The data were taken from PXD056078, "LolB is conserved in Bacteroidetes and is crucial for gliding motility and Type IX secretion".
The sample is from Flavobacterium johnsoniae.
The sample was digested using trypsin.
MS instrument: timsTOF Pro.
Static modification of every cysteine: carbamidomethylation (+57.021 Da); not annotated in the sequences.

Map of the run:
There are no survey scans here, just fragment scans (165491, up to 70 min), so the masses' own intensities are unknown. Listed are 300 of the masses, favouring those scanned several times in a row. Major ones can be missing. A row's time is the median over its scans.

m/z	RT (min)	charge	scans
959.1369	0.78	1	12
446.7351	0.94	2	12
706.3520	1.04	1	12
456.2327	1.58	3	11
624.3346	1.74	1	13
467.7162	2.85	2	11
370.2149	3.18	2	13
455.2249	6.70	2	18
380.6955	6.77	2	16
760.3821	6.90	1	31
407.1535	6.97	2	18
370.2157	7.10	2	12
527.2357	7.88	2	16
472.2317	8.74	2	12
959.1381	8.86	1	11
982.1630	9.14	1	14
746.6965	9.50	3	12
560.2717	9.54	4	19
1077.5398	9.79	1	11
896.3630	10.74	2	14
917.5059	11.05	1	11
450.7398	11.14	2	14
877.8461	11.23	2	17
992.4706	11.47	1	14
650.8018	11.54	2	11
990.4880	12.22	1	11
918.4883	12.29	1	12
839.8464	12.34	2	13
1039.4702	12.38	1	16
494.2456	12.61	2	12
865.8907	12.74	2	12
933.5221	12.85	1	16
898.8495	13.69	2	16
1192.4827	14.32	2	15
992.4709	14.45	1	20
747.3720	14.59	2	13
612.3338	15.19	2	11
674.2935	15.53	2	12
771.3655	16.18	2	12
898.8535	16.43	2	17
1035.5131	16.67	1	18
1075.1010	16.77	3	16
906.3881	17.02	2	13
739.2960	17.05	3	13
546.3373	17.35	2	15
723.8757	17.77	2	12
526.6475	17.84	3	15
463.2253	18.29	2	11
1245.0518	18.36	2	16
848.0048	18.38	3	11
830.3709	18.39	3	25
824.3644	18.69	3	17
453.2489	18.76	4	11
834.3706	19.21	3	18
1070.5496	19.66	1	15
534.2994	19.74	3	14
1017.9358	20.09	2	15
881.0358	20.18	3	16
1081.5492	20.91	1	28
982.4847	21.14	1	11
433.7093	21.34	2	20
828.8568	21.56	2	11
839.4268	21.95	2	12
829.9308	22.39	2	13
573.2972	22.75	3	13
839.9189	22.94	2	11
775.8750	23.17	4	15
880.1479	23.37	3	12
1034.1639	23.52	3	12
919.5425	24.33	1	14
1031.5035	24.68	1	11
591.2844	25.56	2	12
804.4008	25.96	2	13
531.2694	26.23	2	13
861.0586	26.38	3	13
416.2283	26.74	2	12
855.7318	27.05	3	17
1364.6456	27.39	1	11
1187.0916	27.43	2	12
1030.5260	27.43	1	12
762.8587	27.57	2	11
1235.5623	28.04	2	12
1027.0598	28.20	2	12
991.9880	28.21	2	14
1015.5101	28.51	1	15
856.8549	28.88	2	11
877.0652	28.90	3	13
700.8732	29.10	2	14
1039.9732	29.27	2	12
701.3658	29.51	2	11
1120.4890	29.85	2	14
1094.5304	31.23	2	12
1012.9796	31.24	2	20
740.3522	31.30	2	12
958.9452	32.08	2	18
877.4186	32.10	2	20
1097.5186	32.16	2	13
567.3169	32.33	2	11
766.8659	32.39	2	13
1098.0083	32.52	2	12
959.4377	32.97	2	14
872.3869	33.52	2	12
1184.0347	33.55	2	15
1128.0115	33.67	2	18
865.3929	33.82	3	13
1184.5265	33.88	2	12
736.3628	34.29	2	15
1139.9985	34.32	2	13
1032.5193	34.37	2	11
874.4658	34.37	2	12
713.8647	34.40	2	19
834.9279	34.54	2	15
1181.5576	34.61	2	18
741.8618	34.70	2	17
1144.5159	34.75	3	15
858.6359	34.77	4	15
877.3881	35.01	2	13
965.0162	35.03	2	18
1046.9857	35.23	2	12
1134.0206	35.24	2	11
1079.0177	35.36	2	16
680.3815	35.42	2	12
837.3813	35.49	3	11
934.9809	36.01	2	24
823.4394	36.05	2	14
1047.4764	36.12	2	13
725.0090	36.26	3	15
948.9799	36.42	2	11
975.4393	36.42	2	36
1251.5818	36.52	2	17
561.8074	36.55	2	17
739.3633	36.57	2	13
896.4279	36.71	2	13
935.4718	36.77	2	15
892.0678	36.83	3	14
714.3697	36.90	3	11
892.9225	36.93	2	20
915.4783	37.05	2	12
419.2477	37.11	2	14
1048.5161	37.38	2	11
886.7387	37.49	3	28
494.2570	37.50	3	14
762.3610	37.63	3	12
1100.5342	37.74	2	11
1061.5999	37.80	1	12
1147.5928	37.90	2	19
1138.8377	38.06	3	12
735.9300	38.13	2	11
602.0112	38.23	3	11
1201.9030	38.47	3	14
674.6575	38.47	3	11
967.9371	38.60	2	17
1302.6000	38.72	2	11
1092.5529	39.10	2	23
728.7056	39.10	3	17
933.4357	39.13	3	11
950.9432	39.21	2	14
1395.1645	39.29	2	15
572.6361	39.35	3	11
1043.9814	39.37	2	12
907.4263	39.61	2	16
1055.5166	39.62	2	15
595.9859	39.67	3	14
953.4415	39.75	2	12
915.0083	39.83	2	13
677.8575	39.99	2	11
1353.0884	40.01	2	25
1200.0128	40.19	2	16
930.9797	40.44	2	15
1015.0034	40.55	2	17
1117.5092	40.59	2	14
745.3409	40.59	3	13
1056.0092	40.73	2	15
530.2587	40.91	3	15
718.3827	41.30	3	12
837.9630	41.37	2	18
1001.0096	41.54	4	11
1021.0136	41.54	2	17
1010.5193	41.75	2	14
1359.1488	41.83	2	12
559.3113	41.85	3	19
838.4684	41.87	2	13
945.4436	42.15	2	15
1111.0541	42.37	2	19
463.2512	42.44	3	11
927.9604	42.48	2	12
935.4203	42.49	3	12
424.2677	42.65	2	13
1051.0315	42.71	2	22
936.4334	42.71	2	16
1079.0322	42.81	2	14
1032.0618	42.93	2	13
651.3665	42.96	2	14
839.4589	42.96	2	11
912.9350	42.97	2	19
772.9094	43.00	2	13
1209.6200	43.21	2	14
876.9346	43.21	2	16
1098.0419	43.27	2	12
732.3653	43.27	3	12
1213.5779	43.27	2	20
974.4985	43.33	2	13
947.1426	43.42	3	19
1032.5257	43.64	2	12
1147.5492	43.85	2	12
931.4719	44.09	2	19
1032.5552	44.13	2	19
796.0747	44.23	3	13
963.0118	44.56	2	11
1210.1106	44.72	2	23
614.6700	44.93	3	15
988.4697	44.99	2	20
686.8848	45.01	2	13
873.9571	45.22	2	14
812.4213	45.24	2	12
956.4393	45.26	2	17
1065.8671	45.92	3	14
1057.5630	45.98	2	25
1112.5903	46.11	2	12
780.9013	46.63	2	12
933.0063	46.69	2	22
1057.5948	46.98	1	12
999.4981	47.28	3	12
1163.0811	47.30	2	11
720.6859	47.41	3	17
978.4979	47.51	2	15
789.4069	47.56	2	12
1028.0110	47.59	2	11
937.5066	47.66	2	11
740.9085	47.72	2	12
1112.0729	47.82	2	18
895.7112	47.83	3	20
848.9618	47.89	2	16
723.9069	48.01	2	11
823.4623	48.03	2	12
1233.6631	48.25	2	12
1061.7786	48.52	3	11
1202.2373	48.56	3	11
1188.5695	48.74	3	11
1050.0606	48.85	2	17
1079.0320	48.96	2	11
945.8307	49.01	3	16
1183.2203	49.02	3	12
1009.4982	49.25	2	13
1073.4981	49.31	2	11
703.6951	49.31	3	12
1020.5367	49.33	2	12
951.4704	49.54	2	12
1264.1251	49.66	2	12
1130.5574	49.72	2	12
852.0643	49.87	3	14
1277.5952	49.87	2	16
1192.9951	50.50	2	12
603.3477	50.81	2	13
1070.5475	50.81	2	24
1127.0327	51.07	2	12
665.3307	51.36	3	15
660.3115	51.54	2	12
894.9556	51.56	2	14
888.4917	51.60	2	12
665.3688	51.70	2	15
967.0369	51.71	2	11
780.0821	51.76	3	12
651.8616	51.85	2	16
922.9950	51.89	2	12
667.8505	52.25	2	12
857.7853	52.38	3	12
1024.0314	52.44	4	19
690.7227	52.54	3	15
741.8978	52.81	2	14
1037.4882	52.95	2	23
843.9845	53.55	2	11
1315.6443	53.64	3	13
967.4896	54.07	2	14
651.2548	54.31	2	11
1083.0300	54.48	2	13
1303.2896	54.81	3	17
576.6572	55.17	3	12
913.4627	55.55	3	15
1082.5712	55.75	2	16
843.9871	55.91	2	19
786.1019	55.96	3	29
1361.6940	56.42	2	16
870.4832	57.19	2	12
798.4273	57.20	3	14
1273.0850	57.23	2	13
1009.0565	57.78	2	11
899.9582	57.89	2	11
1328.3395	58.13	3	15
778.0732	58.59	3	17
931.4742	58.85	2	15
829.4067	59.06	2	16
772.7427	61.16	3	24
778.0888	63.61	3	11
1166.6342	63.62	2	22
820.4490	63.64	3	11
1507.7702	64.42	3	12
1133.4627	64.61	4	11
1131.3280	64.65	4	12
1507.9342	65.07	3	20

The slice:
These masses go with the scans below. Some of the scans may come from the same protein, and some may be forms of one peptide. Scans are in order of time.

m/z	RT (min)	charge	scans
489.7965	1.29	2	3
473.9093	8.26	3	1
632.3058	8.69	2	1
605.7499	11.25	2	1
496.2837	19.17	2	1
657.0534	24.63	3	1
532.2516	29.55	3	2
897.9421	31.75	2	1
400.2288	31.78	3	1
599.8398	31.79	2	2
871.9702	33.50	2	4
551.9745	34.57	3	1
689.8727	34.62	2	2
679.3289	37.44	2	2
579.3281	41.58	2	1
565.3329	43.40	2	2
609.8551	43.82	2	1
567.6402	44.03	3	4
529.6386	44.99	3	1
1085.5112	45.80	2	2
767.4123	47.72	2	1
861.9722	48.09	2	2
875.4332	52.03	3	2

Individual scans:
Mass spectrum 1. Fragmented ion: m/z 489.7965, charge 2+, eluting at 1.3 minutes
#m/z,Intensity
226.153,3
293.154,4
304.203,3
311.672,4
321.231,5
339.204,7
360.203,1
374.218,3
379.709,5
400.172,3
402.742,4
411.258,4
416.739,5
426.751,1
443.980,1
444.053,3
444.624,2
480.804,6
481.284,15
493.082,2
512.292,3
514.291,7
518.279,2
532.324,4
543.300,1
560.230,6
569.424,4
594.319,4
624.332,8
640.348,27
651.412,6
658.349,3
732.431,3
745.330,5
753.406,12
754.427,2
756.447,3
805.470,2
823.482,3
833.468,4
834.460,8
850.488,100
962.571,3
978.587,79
Suggested sequence: KPIQTVHR (fairly confident)
Protein: ATP-dependent DNA helicase RecG (Fjoh_2935, A5FFS0)
Interpreted peaks: b2 = 226.153 | y5-H2O 2+ = 311.672 | b3-H2O = 321.231 | internal-PIQ = 339.204 | b7 2+ = 402.742 | y7-H2O 2+ = 416.739 | prec-NH3 2+ = 481.284 | y4 = 512.292 | y5 = 640.348 | y7-NH3 = 833.468 | y7 = 850.488 | prec = 978.587

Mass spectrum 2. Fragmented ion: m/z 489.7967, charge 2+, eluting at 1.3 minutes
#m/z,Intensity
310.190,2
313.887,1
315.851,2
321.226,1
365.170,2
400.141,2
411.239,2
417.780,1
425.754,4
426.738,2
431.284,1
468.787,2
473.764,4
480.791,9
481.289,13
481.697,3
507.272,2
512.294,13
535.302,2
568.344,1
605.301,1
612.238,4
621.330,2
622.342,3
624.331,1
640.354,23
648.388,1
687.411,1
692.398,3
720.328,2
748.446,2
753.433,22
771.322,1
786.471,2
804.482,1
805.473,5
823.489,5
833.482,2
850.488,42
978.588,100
Same precursor as scan 1 and at about the same time. Recurring here: scan 1's y4, y5 and y7.
Suggested sequence: KPIQTVHR (confident)
Protein: ATP-dependent DNA helicase RecG (Fjoh_2935, A5FFS0)
Interpreted peaks: b3-H2O = 321.226 | y3 = 411.239 | y7 2+ = 425.754 | prec-H2O 2+ = 480.791 | prec-NH3 2+ = 481.289 | y4 = 512.294 | b5 = 568.344 | y5-H2O = 622.342 | y5 = 640.354 | y6 = 753.433 | b7-H2O = 786.471 | b7 = 804.482 | y7 = 850.488 | prec = 978.588

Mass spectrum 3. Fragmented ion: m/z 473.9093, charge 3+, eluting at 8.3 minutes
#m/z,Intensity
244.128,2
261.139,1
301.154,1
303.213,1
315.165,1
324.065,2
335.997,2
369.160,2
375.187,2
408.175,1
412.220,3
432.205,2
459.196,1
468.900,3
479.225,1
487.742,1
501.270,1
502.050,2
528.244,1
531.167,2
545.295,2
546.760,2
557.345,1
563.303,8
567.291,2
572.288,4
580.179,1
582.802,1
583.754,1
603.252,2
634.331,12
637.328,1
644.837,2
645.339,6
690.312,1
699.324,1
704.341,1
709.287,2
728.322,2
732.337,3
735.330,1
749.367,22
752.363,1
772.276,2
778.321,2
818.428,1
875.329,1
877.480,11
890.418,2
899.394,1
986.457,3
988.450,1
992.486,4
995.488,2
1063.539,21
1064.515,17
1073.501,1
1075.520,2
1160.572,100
Suggested sequence: MKPADKDAEMKR (confident)
Protein: ATP-dependent DNA helicase RecG (Fjoh_2935, A5FFS0)
Interpreted peaks: internal-DK = 244.128 | y2 = 303.213 | internal-ADK = 315.165 | y6 2+ = 375.187 | internal-KPAD = 412.220 | y8-H2O 2+ = 487.742 | y4-H2O = 545.295 | y4 = 563.303 | y10-NH3 2+ = 572.288 | y5 = 634.331 | y11 2+ = 644.837 | y6-NH3 = 732.337 | y6 = 749.367 | b9 = 986.457 | y8 = 992.486 | y9 = 1063.539 | y10 = 1160.572

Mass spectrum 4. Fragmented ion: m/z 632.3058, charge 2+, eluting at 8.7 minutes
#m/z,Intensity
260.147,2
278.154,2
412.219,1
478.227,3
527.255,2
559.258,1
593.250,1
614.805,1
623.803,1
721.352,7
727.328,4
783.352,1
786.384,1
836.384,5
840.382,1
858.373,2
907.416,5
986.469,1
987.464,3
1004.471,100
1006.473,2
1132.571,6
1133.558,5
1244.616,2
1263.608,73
Relative to scan 3, this peptide measures about 156.11 Da lighter. Recurring here: scan 3's b9. Shifted by that mass: that scan's y5 to 478.227 (y4 here), y6 to 593.250 (y5 here), y8 to 836.384 (y7 here), y9 to 907.416 (y8 here), y10 to 1004.471 (y9 here).
Suggested sequence: MKPADKDAEMK (confident)
Protein: ATP-dependent DNA helicase RecG (Fjoh_2935, A5FFS0)
Interpreted peaks: b2 = 260.147 | y2 = 278.154 | internal-KPAD = 412.219 | y4 = 478.227 | b10 2+ = 559.258 | y5 = 593.250 | prec-NH3 2+ = 623.803 | y6 = 721.352 | b7 = 786.384 | y7 = 836.384 | b8-NH3 = 840.382 | y8 = 907.416 | b9 = 986.469 | y9-NH3 = 987.464 | y9 = 1004.471 | y10 = 1132.571 | prec = 1263.608

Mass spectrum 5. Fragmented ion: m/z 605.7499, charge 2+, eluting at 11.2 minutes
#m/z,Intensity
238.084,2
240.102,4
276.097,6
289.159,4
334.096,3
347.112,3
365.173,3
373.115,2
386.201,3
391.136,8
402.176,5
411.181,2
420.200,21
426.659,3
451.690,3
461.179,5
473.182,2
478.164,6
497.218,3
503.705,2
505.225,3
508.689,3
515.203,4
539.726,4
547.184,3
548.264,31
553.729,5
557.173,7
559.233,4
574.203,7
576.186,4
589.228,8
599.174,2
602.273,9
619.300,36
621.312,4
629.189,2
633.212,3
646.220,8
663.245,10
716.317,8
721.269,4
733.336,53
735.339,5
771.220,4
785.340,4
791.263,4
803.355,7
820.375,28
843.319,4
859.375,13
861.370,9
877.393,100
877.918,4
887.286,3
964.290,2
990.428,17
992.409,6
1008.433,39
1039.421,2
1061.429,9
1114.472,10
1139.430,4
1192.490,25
Suggested sequence: SDMGSNAQMNR (confident)
Protein: ATP-dependent DNA helicase RecG (Fjoh_2935, A5FFS0)
Interpreted peaks: y2 = 289.159 | b4-H2O = 373.115 | b4 = 391.136 | y7-NH3 2+ = 402.176 | y3 = 420.200 | b5 = 478.164 | y4 = 548.264 | y10-NH3 2+ = 553.729 | b6-H2O = 574.203 | y5-NH3 = 602.273 | y5 = 619.300 | b7-NH3 = 646.220 | b7 = 663.245 | y6-NH3 = 716.317 | y6 = 733.336 | y7-NH3 = 803.355 | y7 = 820.375 | y8-H2O = 859.375 | y8 = 877.393 | y9-H2O = 990.428 | y9 = 1008.433

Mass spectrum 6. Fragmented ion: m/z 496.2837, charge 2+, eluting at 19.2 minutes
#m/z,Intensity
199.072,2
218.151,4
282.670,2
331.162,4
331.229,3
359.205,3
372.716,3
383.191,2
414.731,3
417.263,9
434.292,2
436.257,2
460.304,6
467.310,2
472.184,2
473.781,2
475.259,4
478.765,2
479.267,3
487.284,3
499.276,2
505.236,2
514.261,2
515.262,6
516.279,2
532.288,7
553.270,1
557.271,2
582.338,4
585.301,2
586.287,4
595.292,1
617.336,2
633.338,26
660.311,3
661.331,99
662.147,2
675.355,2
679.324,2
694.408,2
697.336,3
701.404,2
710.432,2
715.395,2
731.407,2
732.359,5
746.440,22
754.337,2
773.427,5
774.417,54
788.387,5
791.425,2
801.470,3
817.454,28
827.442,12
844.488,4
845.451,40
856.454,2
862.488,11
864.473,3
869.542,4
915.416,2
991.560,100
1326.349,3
Suggested sequence: FLRDEIAK (confident)
Protein: ATP-dependent DNA helicase RecG (Fjoh_2935, A5FFS0)
Interpreted peaks: y2 = 218.151 | y3 = 331.229 | b3 = 417.263 | prec-H2O 2+ = 487.284 | internal-LRDE = 514.261 | b4-NH3 = 515.262 | b4 = 532.288 | a5 = 633.338 | b5 = 661.331 | y6 = 731.407 | b6 = 774.417 | a7 = 817.454 | b7-H2O = 827.442 | y7 = 844.488 | b7 = 845.451 | prec = 991.560

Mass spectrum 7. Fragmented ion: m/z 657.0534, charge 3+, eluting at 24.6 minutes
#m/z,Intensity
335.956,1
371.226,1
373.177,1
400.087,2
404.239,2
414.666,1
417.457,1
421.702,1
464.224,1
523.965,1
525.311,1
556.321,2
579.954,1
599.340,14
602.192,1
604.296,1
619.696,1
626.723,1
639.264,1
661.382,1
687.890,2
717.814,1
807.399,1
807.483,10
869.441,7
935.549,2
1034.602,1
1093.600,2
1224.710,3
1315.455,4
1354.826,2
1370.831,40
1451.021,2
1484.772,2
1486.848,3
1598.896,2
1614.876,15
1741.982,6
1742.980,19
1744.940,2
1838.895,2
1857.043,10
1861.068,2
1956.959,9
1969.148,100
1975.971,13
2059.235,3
Suggested sequence: ILKEDPPLQKPEHAILK (fairly confident)
Protein: ATP-dependent DNA helicase RecG (Fjoh_2935, A5FFS0)
Interpreted peaks: internal-LKE = 371.226 | y7 2+ = 404.239 | b5 = 599.340 | y7 = 807.483 | y8 = 935.549 | b9 = 1034.602 | y12 = 1370.831 | y14 = 1614.876 | y15 = 1742.980 | prec = 1969.148

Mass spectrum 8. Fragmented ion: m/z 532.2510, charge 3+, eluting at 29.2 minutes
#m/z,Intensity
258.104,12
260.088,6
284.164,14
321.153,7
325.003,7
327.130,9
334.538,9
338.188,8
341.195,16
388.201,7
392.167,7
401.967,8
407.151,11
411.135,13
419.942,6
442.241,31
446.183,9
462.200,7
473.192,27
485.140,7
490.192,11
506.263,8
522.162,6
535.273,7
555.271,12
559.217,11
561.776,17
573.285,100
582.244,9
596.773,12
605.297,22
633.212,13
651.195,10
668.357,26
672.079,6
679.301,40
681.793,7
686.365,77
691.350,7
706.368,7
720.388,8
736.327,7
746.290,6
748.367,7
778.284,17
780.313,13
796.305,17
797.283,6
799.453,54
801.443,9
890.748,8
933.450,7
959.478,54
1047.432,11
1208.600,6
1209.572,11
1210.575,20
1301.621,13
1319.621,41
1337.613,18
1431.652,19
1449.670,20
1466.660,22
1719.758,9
Suggested sequence: GAEQSYCILMTGHK (confident)
Protein: ATP-dependent DNA helicase RecG (Fjoh_2935, A5FFS0)
Interpreted peaks: b3 = 258.104 | y3 = 341.195 | internal-SYC = 411.135 | y4 = 442.241 | b5 = 473.192 | y5-H2O = 555.271 | y9 2+ = 561.776 | y5 = 573.285 | y10-NH3 2+ = 596.773 | y10 2+ = 605.297 | y6-H2O = 668.357 | y6 = 686.365 | b7-H2O = 778.284 | b7 = 796.305 | y7 = 799.453 | y8 = 959.478 | y10 = 1209.572 | y11-H2O = 1319.621 | y11 = 1337.613 | y12-NH3 = 1449.670 | y12 = 1466.660

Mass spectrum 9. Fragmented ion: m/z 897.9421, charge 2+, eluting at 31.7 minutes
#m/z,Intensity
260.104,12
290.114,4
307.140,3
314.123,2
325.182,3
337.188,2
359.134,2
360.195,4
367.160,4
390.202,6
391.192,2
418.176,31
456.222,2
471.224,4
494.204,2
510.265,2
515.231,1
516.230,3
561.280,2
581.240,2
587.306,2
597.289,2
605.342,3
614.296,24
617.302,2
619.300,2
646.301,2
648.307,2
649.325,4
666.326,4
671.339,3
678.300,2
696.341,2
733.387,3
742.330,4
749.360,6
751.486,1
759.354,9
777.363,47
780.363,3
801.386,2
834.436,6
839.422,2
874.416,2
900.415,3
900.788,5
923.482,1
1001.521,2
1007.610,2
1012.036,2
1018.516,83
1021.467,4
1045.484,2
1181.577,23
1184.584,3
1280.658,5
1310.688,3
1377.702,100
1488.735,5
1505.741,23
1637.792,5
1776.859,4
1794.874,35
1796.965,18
Suggested sequence: SAMQPVYPSTETLTNR (confident)
Protein: ATP-dependent DNA helicase RecG (Fjoh_2935, A5FFS0)
Interpreted peaks: b3 = 290.114 | internal-PVY = 360.195 | y3 = 390.202 | b4 = 418.176 | b5 = 515.231 | internal-PSTET = 516.230 | y5-NH3 = 587.306 | b6 = 614.296 | y6 = 733.387 | b7-H2O = 759.354 | b7 = 777.363 | y7 = 834.436 | b8 = 874.416 | y9 = 1018.516 | b10-NH3 = 1045.484 | y10 = 1181.577 | y11 = 1280.658 | y12 = 1377.702 | y13-NH3 = 1488.735 | y13 = 1505.741 | prec = 1794.874

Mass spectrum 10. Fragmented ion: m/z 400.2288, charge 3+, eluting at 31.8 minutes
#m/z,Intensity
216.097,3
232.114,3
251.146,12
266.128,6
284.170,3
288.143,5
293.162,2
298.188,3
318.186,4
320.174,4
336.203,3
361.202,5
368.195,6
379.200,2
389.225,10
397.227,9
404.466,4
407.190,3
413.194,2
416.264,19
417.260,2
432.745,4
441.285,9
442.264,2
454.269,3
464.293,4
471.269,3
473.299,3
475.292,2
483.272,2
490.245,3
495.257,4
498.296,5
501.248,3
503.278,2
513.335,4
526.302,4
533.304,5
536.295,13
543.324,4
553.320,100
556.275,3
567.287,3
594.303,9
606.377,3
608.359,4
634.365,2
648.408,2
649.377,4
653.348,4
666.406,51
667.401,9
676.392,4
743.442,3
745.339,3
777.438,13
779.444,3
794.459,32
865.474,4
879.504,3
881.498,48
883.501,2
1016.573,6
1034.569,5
Suggested sequence: FGLSQLHQLR (confident)
Protein: ATP-dependent DNA helicase RecG (Fjoh_2935, A5FFS0)
Interpreted peaks: internal-SQ = 216.097 | b3 = 318.186 | y6-NH3 2+ = 389.225 | y3 = 416.264 | y7-NH3 2+ = 432.745 | internal-LSQL = 442.264 | y9 2+ = 526.302 | y4-NH3 = 536.295 | y4 = 553.320 | y5-NH3 = 649.377 | y5 = 666.406 | y6-NH3 = 777.438 | y6 = 794.459 | y7 = 881.498 | y9-NH3 = 1034.569

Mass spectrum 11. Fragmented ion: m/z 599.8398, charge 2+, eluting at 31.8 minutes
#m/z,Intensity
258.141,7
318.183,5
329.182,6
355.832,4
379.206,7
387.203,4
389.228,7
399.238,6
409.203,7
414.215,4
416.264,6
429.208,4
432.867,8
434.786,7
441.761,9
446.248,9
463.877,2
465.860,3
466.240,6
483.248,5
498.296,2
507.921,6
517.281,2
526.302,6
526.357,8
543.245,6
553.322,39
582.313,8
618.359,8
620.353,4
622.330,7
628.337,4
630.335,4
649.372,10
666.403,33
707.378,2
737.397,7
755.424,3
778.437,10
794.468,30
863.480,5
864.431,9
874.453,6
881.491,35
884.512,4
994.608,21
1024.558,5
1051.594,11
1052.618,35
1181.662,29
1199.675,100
Same neutral mass as scan 10, at another charge and at about the same time. Recurring here: that scan's b3, y3, y4, y5, y6, y7 and y9 2+.
Suggested sequence: FGLSQLHQLR (confident)
Protein: ATP-dependent DNA helicase RecG (Fjoh_2935, A5FFS0)
Interpreted peaks: b3 = 318.183 | internal-LSQ = 329.182 | internal-QLH = 379.206 | b4-H2O = 387.203 | y6-NH3 2+ = 389.228 | y3-NH3 = 399.238 | y3 = 416.264 | internal-SQLH = 466.240 | y9 2+ = 526.302 | y4 = 553.322 | b6-H2O = 628.337 | y5-NH3 = 649.372 | y5 = 666.403 | y6 = 794.468 | y7-H2O = 863.480 | y7 = 881.491 | b9 = 1024.558 | y9 = 1051.594

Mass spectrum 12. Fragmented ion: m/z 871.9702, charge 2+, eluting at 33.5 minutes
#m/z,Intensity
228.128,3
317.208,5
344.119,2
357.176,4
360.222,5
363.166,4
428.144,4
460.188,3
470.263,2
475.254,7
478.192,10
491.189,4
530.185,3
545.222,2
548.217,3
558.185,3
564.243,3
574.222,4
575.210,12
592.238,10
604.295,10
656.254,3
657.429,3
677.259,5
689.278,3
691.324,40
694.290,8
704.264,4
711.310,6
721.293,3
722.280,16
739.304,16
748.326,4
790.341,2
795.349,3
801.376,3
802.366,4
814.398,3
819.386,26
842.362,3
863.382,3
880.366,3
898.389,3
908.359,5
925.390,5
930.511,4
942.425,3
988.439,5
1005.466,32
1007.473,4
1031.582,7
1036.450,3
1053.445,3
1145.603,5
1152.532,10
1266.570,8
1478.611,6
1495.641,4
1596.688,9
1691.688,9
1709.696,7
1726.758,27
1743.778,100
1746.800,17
Suggested sequence: INELQNTGSEVQIIGK (fairly confident)
Protein: ATP-dependent DNA helicase RecG (Fjoh_2935, A5FFS0)
Interpreted peaks: b3 = 357.176 | b4 = 470.263 | y6 = 657.429 | y9 = 930.511 | y10 = 1031.582 | y11 = 1145.603
Probably co-isolated: FTNDNFWQSEDNVK/2 at m/z 872.38, with y3 = 360.222 | b3 = 363.166 | y4 = 475.254 | b4 = 478.192 | b5 = 592.238 | y5 = 604.295 | y6 = 691.324 | b6 = 739.304 | y7 = 819.386 | y8 = 1005.466 | b8 = 1053.445 | y9 = 1152.532 | y10 = 1266.570 | y12 = 1495.641 | y13 = 1596.688

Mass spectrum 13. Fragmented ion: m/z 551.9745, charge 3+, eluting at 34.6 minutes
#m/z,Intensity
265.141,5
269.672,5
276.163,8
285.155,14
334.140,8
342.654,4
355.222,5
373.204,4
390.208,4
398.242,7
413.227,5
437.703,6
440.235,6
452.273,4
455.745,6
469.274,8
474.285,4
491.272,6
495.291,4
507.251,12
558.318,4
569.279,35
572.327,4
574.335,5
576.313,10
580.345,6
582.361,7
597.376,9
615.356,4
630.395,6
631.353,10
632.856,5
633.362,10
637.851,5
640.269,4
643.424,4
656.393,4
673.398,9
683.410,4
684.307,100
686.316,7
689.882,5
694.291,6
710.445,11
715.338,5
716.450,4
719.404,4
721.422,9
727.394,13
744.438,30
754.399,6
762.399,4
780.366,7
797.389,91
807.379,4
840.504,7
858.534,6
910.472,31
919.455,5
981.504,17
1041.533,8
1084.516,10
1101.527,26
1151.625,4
Suggested sequence: FKNLGLAIIDEQHR (confident)
Protein: ATP-dependent DNA helicase RecG (Fjoh_2935, A5FFS0)
Interpreted peaks: internal-NLG = 285.155 | y5-NH3 2+ = 334.140 | y5 2+ = 342.654 | b3 = 390.208 | internal-NLGL = 398.242 | y3 = 440.235 | y7 2+ = 455.745 | y4 = 569.279 | y10 2+ = 576.313 | y11 2+ = 632.856 | b6 = 673.398 | y5 = 684.307 | y12 2+ = 689.882 | b7 = 744.438 | y6-NH3 = 780.366 | y6 = 797.389 | b8-NH3 = 840.504 | y7 = 910.472 | y8 = 981.504 | y10 = 1151.625

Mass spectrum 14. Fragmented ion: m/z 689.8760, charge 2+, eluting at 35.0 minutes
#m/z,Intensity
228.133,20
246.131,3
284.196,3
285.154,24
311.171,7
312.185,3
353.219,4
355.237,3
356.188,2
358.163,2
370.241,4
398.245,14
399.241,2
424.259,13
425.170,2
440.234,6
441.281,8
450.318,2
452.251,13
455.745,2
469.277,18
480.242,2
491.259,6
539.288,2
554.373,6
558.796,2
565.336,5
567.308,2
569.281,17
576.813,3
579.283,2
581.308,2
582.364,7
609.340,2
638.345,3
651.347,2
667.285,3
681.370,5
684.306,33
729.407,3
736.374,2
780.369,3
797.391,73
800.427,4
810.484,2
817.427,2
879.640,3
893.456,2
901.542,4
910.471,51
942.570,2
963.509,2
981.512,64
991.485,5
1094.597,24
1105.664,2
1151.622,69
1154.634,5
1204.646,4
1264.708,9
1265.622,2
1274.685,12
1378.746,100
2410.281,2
Relative to scan 13, the neutral mass is about 275.16 Da lighter. Shared peaks include scan 13's y3, y4, y5, y6, y7, y7 2+, y8 and y10. Shifted by that mass: that scan's b7 to 469.277 (b5 here).
Suggested sequence: NLGLAIIDEQHR (confident)
Protein: ATP-dependent DNA helicase RecG (Fjoh_2935, A5FFS0)
Interpreted peaks: b2 = 228.133 | internal-LGL = 284.196 | b3 = 285.154 | internal-LGLA = 355.237 | internal-IDE = 358.163 | b4 = 398.245 | y3 = 440.234 | a5 = 441.281 | b5-NH3 = 452.251 | y7 2+ = 455.745 | b5 = 469.277 | y8 2+ = 491.259 | y9-NH3 2+ = 539.288 | b6-NH3 = 565.336 | y10-H2O 2+ = 567.308 | y4 = 569.281 | b6 = 582.364 | y5-NH3 = 667.285 | prec-NH3 2+ = 681.370 | y5 = 684.306 | y6-NH3 = 780.369 | y6 = 797.391 | b8 = 810.484 | y7-NH3 = 893.456 | y7 = 910.471 | y8-H2O = 963.509 | y8 = 981.512 | y9 = 1094.597 | y10 = 1151.622 | b11 = 1204.646 | y11 = 1264.708 | prec = 1378.746

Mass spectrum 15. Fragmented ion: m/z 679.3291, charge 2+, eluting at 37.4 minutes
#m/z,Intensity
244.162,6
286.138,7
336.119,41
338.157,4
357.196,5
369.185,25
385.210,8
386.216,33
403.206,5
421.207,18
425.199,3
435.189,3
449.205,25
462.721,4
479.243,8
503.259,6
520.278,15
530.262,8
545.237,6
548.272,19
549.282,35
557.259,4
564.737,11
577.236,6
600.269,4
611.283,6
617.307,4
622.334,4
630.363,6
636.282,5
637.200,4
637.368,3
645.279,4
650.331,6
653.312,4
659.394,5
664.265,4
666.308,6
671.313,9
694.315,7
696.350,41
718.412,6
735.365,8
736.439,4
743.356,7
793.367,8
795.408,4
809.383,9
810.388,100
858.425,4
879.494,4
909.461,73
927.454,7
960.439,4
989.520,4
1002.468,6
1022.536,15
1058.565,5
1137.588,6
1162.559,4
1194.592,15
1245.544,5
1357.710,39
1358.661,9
Suggested sequence: YGDLVNFYPNR (confident)
Protein: ATP-dependent DNA helicase RecG (Fjoh_2935, A5FFS0)
Interpreted peaks: internal-GDL = 286.138 | b3 = 336.119 | y3-NH3 = 369.185 | internal-GDLV = 385.210 | y3 = 386.216 | a4 = 421.207 | b4 = 449.205 | y8-NH3 2+ = 503.259 | a5 = 520.278 | b5-H2O = 530.262 | b5 = 548.272 | y4 = 549.282 | b6-NH3 = 645.279 | y5 = 696.350 | y6-NH3 = 793.367 | b7 = 809.383 | y6 = 810.388 | y7 = 909.461 | y8 = 1022.536 | y9 = 1137.588 | y10 = 1194.592

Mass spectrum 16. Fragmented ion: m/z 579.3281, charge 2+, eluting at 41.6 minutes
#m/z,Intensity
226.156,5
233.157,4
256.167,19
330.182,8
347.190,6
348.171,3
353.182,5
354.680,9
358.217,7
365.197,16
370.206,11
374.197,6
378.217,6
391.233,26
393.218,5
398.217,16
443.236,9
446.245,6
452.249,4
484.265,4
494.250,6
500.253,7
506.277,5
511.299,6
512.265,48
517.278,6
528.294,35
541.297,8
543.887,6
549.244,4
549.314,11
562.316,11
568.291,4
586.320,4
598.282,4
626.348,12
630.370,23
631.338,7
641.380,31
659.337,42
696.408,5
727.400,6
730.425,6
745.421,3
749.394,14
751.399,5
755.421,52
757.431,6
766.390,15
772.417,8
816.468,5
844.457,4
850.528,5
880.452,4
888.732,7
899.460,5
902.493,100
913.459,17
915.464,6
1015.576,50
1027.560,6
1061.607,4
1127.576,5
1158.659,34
Suggested sequence: AALFNIHFPK (tentative) or AAIFNIHFPK (tentative)
Protein: ATP-dependent DNA helicase RecG (Fjoh_2935, A5FFS0)
Interpreted peaks, taking the likeliest candidate: y2-H2O = 226.156 | b3 = 256.167 | internal-NIH = 365.197 | y6 2+ = 378.217 | y3 = 391.233 | y7-NH3 2+ = 443.236 | internal-ALFN = 446.245 | b5-NH3 = 500.253 | b9 2+ = 506.277 | internal-FNIH = 512.265 | b5 = 517.278 | y4 = 528.294 | b6 = 630.370 | y5 = 641.380 | y6 = 755.421 | y7 = 902.493 | y8 = 1015.576

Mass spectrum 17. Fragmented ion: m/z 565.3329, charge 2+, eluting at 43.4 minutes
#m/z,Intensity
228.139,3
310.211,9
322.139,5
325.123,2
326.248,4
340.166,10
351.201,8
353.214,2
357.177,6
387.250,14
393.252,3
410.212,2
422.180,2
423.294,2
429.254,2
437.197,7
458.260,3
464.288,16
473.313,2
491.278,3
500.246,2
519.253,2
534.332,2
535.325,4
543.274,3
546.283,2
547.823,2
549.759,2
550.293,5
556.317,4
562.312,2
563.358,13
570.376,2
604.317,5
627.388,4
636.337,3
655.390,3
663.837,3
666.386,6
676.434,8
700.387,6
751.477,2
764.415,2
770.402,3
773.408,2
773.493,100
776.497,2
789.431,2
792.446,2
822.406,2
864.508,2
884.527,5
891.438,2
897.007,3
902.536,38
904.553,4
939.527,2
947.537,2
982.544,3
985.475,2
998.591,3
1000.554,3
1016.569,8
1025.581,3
Suggested sequence: LNEPLVIFGK (confident)
Protein: ATP-dependent DNA helicase RecG (Fjoh_2935, A5FFS0)
Interpreted peaks: internal-PLV = 310.211 | y3 = 351.201 | b3 = 357.177 | y7 2+ = 387.250 | internal-PLVI = 423.294 | b4-NH3 = 437.197 | y4 = 464.288 | internal-LVIF = 473.313 | b5-NH3 = 550.293 | y5 = 563.358 | internal-PLVIFG = 627.388 | b6 = 666.386 | y6 = 676.434 | y7 = 773.493 | y8-H2O = 884.527 | y8 = 902.536 | y9 = 1016.569

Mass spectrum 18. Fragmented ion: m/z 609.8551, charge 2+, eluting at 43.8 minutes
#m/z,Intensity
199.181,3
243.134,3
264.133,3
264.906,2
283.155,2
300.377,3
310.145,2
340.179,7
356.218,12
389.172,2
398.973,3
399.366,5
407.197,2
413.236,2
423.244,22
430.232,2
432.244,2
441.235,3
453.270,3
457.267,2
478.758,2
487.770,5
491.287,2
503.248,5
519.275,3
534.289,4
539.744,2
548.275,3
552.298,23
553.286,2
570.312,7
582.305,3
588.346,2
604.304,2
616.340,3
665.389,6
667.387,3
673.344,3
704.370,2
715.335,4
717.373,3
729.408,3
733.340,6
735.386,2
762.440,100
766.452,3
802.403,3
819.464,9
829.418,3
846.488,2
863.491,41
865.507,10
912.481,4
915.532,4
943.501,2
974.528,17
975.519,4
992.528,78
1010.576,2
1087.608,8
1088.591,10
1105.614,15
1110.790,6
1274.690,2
Suggested sequence: LLETPIEYLK (confident)
Protein: ATP-dependent DNA helicase RecG (Fjoh_2935, A5FFS0)
Interpreted peaks: a2 = 199.181 | internal-LE = 243.134 | b3 = 356.218 | y7-H2O 2+ = 423.244 | y7 2+ = 432.244 | internal-LETP = 441.235 | b4 = 457.267 | y8-H2O 2+ = 487.770 | internal-PIEY = 503.248 | y4-H2O = 534.289 | y4 = 552.298 | y5 = 665.389 | y6 = 762.440 | y7 = 863.491 | y8-H2O = 974.528 | y8-NH3 = 975.519 | y8 = 992.528 | y9-H2O = 1087.608 | y9-NH3 = 1088.591 | y9 = 1105.614

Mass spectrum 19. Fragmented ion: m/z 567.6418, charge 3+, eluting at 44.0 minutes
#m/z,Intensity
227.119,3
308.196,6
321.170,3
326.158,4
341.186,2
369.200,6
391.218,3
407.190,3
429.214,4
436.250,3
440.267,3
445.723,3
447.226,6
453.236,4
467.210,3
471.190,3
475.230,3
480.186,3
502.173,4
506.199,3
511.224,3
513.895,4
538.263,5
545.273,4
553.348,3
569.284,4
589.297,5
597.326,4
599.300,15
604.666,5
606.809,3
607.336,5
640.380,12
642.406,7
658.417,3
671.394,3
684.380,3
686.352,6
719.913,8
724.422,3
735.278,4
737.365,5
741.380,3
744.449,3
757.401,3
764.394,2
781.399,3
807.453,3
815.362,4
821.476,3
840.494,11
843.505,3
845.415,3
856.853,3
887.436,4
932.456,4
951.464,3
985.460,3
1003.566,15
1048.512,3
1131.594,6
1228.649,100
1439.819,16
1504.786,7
Suggested sequence: DFPLPQYSISIVHGK (confident)
Protein: ATP-dependent DNA helicase RecG (Fjoh_2935, A5FFS0)
Interpreted peaks: internal-PLP = 308.196 | y4 = 440.267 | y5 = 553.348 | internal-PQYSI = 589.297 | y6 = 640.380 | internal-PLPQYS = 686.352 | y13 2+ = 719.913 | y8 = 840.494 | y9 = 1003.566 | y10 = 1131.594 | y11 = 1228.649

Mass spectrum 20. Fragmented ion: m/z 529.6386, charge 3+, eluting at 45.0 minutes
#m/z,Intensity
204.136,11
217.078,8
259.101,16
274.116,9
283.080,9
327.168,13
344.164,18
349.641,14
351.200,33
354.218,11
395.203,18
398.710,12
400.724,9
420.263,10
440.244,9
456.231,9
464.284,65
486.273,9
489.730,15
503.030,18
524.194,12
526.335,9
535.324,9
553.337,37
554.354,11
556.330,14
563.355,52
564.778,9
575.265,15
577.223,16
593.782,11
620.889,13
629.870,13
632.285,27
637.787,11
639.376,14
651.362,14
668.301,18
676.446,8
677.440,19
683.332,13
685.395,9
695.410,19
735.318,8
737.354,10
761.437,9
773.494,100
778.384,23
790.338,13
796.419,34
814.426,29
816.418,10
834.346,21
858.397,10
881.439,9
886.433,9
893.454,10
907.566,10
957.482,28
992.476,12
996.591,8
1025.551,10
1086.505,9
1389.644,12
Relative to scan 17, the neutral mass is about 457.24 Da heavier. The peaks in common include scan 17's y3, y4, y5, y6 and y7. Shifted by that mass: scan 17's b3 to 814.426 (b7 here).
Suggested sequence: ESLKLNEPLVIFGK (fairly confident)
Protein: ATP-dependent DNA helicase RecG (Fjoh_2935, A5FFS0)
Interpreted peaks: y2 = 204.136 | b2 = 217.078 | y3 = 351.200 | b7-H2O 2+ = 398.710 | b4-H2O = 440.244 | y4 = 464.284 | b5-H2O = 553.337 | y10-H2O 2+ = 556.330 | y5 = 563.355 | y6 = 676.446 | b6 = 685.395 | y7 = 773.494 | b7-H2O = 796.419 | b7 = 814.426

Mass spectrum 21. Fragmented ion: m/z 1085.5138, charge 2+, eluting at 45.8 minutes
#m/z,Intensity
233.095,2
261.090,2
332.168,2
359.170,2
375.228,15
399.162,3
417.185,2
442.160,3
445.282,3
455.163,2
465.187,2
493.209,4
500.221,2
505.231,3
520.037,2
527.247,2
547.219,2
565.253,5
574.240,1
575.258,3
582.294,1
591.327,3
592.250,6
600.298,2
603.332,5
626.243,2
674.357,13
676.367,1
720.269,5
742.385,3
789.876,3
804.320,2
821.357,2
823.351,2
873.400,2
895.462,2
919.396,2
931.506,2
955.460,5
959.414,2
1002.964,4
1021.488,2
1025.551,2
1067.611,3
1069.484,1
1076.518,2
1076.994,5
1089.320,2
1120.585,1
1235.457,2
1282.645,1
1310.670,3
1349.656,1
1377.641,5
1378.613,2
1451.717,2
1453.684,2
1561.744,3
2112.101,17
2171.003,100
Suggested sequence: METMVQTNDGFEIAEVDLK (fairly confident)
Protein: ATP-dependent DNA helicase RecG (Fjoh_2935, A5FFS0)
Interpreted peaks: a2 = 233.095 | b2 = 261.090 | y3 = 375.228 | b5-H2O = 574.240 | b5 = 592.250 | y5 = 603.332 | y14 2+ = 789.876 | b7-NH3 = 804.320 | b7 = 821.357 | y17 2+ = 955.460 | prec-H2O 2+ = 1076.518 | prec-NH3 2+ = 1076.994 | y10 = 1120.585 | y12 = 1349.656 | y14-NH3 = 1561.744

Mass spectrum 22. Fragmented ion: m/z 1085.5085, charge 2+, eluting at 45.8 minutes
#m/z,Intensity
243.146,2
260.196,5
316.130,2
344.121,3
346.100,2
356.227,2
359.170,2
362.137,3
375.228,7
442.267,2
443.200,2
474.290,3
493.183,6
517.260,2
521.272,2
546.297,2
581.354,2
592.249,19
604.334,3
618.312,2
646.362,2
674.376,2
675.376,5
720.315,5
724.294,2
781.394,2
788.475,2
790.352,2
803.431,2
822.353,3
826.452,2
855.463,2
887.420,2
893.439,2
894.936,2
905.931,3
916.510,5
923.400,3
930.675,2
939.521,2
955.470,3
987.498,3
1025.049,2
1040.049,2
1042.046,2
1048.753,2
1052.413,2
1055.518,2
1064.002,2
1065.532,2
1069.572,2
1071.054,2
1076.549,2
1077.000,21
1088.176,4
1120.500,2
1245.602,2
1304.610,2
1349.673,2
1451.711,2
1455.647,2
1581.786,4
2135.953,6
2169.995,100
Same precursor as scan 21 and at about the same time. Recurring here: that scan's b5, y3, y12 and y17 2+.
Suggested sequence: METMVQTNDGFEIAEVDLK (confident)
Protein: ATP-dependent DNA helicase RecG (Fjoh_2935, A5FFS0)
Interpreted peaks: y2 = 260.196 | b3-H2O = 344.121 | b3 = 362.137 | y3 = 375.228 | y4 = 474.290 | b4 = 493.183 | b5 = 592.249 | y11 2+ = 618.312 | y6 = 674.376 | b6 = 720.315 | y8 = 916.510 | y17 2+ = 955.470 | prec-NH3 2+ = 1077.000 | y12 = 1349.673

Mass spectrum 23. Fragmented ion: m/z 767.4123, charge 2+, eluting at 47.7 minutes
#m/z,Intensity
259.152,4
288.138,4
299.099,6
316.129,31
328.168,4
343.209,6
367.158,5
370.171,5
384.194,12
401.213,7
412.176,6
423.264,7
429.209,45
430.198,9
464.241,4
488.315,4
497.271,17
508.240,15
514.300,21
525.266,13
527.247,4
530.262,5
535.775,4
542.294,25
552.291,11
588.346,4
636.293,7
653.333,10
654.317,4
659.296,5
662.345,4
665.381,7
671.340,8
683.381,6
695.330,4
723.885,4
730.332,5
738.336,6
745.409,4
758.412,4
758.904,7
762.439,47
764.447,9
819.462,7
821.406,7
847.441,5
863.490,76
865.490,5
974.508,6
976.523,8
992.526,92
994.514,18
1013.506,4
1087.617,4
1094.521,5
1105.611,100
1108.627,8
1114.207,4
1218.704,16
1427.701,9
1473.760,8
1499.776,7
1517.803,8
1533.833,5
Relative to scan 18, this peptide measures about 315.11 Da heavier. The peaks in common include that scan's y5, y6, y7, y8 and y9. Shifted by that mass: scan 18's b3 to 671.340 (b6 here).
Suggested sequence: SNNLLETPIEYLK (confident)
Protein: ATP-dependent DNA helicase RecG (Fjoh_2935, A5FFS0)
Interpreted peaks: b3-NH3 = 299.099 | b3 = 316.129 | a4 = 401.213 | b4-NH3 = 412.176 | y3 = 423.264 | b4 = 429.209 | a5 = 514.300 | b5-NH3 = 525.266 | b5 = 542.294 | b6-H2O = 653.333 | b6-NH3 = 654.317 | y5 = 665.381 | b6 = 671.340 | y12 2+ = 723.885 | y6-NH3 = 745.409 | prec-H2O 2+ = 758.412 | prec-NH3 2+ = 758.904 | y6 = 762.439 | y7 = 863.490 | y8-H2O = 974.508 | y8 = 992.526 | y9-H2O = 1087.617 | b10-NH3 = 1094.521 | y9 = 1105.611 | y10 = 1218.704

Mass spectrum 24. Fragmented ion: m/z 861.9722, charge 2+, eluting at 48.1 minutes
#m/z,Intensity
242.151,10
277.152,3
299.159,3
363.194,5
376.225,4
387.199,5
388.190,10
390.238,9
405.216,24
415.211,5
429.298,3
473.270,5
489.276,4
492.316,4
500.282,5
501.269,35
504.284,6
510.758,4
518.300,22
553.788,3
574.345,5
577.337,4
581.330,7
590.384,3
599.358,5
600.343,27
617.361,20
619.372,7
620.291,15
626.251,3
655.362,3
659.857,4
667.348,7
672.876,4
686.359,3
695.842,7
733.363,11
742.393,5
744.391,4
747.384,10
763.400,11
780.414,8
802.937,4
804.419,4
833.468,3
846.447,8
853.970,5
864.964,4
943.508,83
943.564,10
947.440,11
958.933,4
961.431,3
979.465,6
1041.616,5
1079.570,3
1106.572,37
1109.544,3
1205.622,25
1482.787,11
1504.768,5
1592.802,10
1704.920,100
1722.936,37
Suggested sequence: QIYIVYPLIQESEK (confident)
Protein: ATP-dependent DNA helicase RecG (Fjoh_2935, A5FFS0)
Interpreted peaks: b2 = 242.151 | internal-IY = 277.152 | y3 = 363.194 | internal-YIV = 376.225 | b3-H2O = 387.199 | b3-NH3 = 388.190 | internal-IYI = 390.238 | b3 = 405.216 | y7-NH3 2+ = 415.211 | b4-H2O = 500.282 | b4-NH3 = 501.269 | b4 = 518.300 | y9 2+ = 553.788 | internal-PLIQE = 581.330 | b5-H2O = 599.358 | b5-NH3 = 600.343 | b5 = 617.361 | y5 = 620.291 | y11 2+ = 659.857 | y6 = 733.363 | b6-NH3 = 763.400 | b6 = 780.414 | y7 = 846.447 | y8 = 943.508 | y9 = 1106.572 | y10 = 1205.622 | prec = 1722.936

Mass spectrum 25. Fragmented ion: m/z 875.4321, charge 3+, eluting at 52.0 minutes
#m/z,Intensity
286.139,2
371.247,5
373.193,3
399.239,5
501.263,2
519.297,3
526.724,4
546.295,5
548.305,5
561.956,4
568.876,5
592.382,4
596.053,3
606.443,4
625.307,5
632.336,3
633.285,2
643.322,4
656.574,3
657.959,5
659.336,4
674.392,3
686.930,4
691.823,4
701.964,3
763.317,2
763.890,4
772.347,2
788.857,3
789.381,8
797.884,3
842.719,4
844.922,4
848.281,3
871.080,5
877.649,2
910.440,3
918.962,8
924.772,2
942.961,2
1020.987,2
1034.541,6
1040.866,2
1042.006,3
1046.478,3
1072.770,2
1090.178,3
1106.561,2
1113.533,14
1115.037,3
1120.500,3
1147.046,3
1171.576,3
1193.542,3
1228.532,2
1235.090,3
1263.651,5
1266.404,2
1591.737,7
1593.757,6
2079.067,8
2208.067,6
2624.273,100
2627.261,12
Suggested sequence: VGELFNEFYQNHLPFDLTNAQK (fairly confident)
Protein: ATP-dependent DNA helicase RecG (Fjoh_2935, A5FFS0)
Interpreted peaks: b3 = 286.139 | b5 = 546.295 | y6 = 674.392 | b7-NH3 = 772.347 | b7 = 789.381 | b14 2+ = 844.922 | y18 2+ = 1113.533 | b13 = 1591.737 | y18-H2O = 2208.067 | prec = 2624.273

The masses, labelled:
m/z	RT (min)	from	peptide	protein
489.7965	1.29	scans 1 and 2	KPIQTVHR	ATP-dependent DNA helicase RecG (A5FFS0)
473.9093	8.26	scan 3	MKPADKDAEMKR	ATP-dependent DNA helicase RecG (A5FFS0)
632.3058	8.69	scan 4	MKPADKDAEMK	ATP-dependent DNA helicase RecG (A5FFS0)
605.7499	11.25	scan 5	SDMGSNAQMNR	ATP-dependent DNA helicase RecG (A5FFS0)
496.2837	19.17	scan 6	FLRDEIAK	ATP-dependent DNA helicase RecG (A5FFS0)
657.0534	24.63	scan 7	ILKEDPPLQKPEHAILK	ATP-dependent DNA helicase RecG (A5FFS0)
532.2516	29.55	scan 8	GAEQSYCILMTGHK	ATP-dependent DNA helicase RecG (A5FFS0)
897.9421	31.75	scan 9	SAMQPVYPSTETLTNR	ATP-dependent DNA helicase RecG (A5FFS0)
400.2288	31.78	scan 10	FGLSQLHQLR	ATP-dependent DNA helicase RecG (A5FFS0)
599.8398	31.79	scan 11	FGLSQLHQLR	ATP-dependent DNA helicase RecG (A5FFS0)
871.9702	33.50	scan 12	INELQNTGSEVQIIGK	ATP-dependent DNA helicase RecG (A5FFS0)
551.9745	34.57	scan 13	FKNLGLAIIDEQHR	ATP-dependent DNA helicase RecG (A5FFS0)
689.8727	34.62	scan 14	NLGLAIIDEQHR	ATP-dependent DNA helicase RecG (A5FFS0)
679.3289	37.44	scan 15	YGDLVNFYPNR	ATP-dependent DNA helicase RecG (A5FFS0)
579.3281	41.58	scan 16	AALFNIHFPK (I or L uncertain)	ATP-dependent DNA helicase RecG (A5FFS0)
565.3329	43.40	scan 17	LNEPLVIFGK	ATP-dependent DNA helicase RecG (A5FFS0)
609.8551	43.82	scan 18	LLETPIEYLK	ATP-dependent DNA helicase RecG (A5FFS0)
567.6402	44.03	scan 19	DFPLPQYSISIVHGK	ATP-dependent DNA helicase RecG (A5FFS0)
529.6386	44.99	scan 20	ESLKLNEPLVIFGK	ATP-dependent DNA helicase RecG (A5FFS0)
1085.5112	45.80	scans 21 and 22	METMVQTNDGFEIAEVDLK	ATP-dependent DNA helicase RecG (A5FFS0)
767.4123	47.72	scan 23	SNNLLETPIEYLK	ATP-dependent DNA helicase RecG (A5FFS0)
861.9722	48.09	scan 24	QIYIVYPLIQESEK	ATP-dependent DNA helicase RecG (A5FFS0)
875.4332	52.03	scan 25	VGELFNEFYQNHLPFDLTNAQK	ATP-dependent DNA helicase RecG (A5FFS0)

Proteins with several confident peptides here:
- Scans 1, 2, 3, 4, 5, 6, 7, 8, 9, 10, 11, 12, 13, 14, 15, 16, 17, 18, 19, 20, 21, 22, 23, 24 and 25: 22 peptides of ATP-dependent DNA helicase RecG (Fjoh_2935, A5FFS0). These scans cover residues 2-14, 33-43, 53-68, 108-121, 148-163, 204-213, 256-277, 285-295, 391-404, 456-463, 474-481, 484-497, 513-539, 574-583, 589-602, 611-629 and 669-685 of its 702 residues.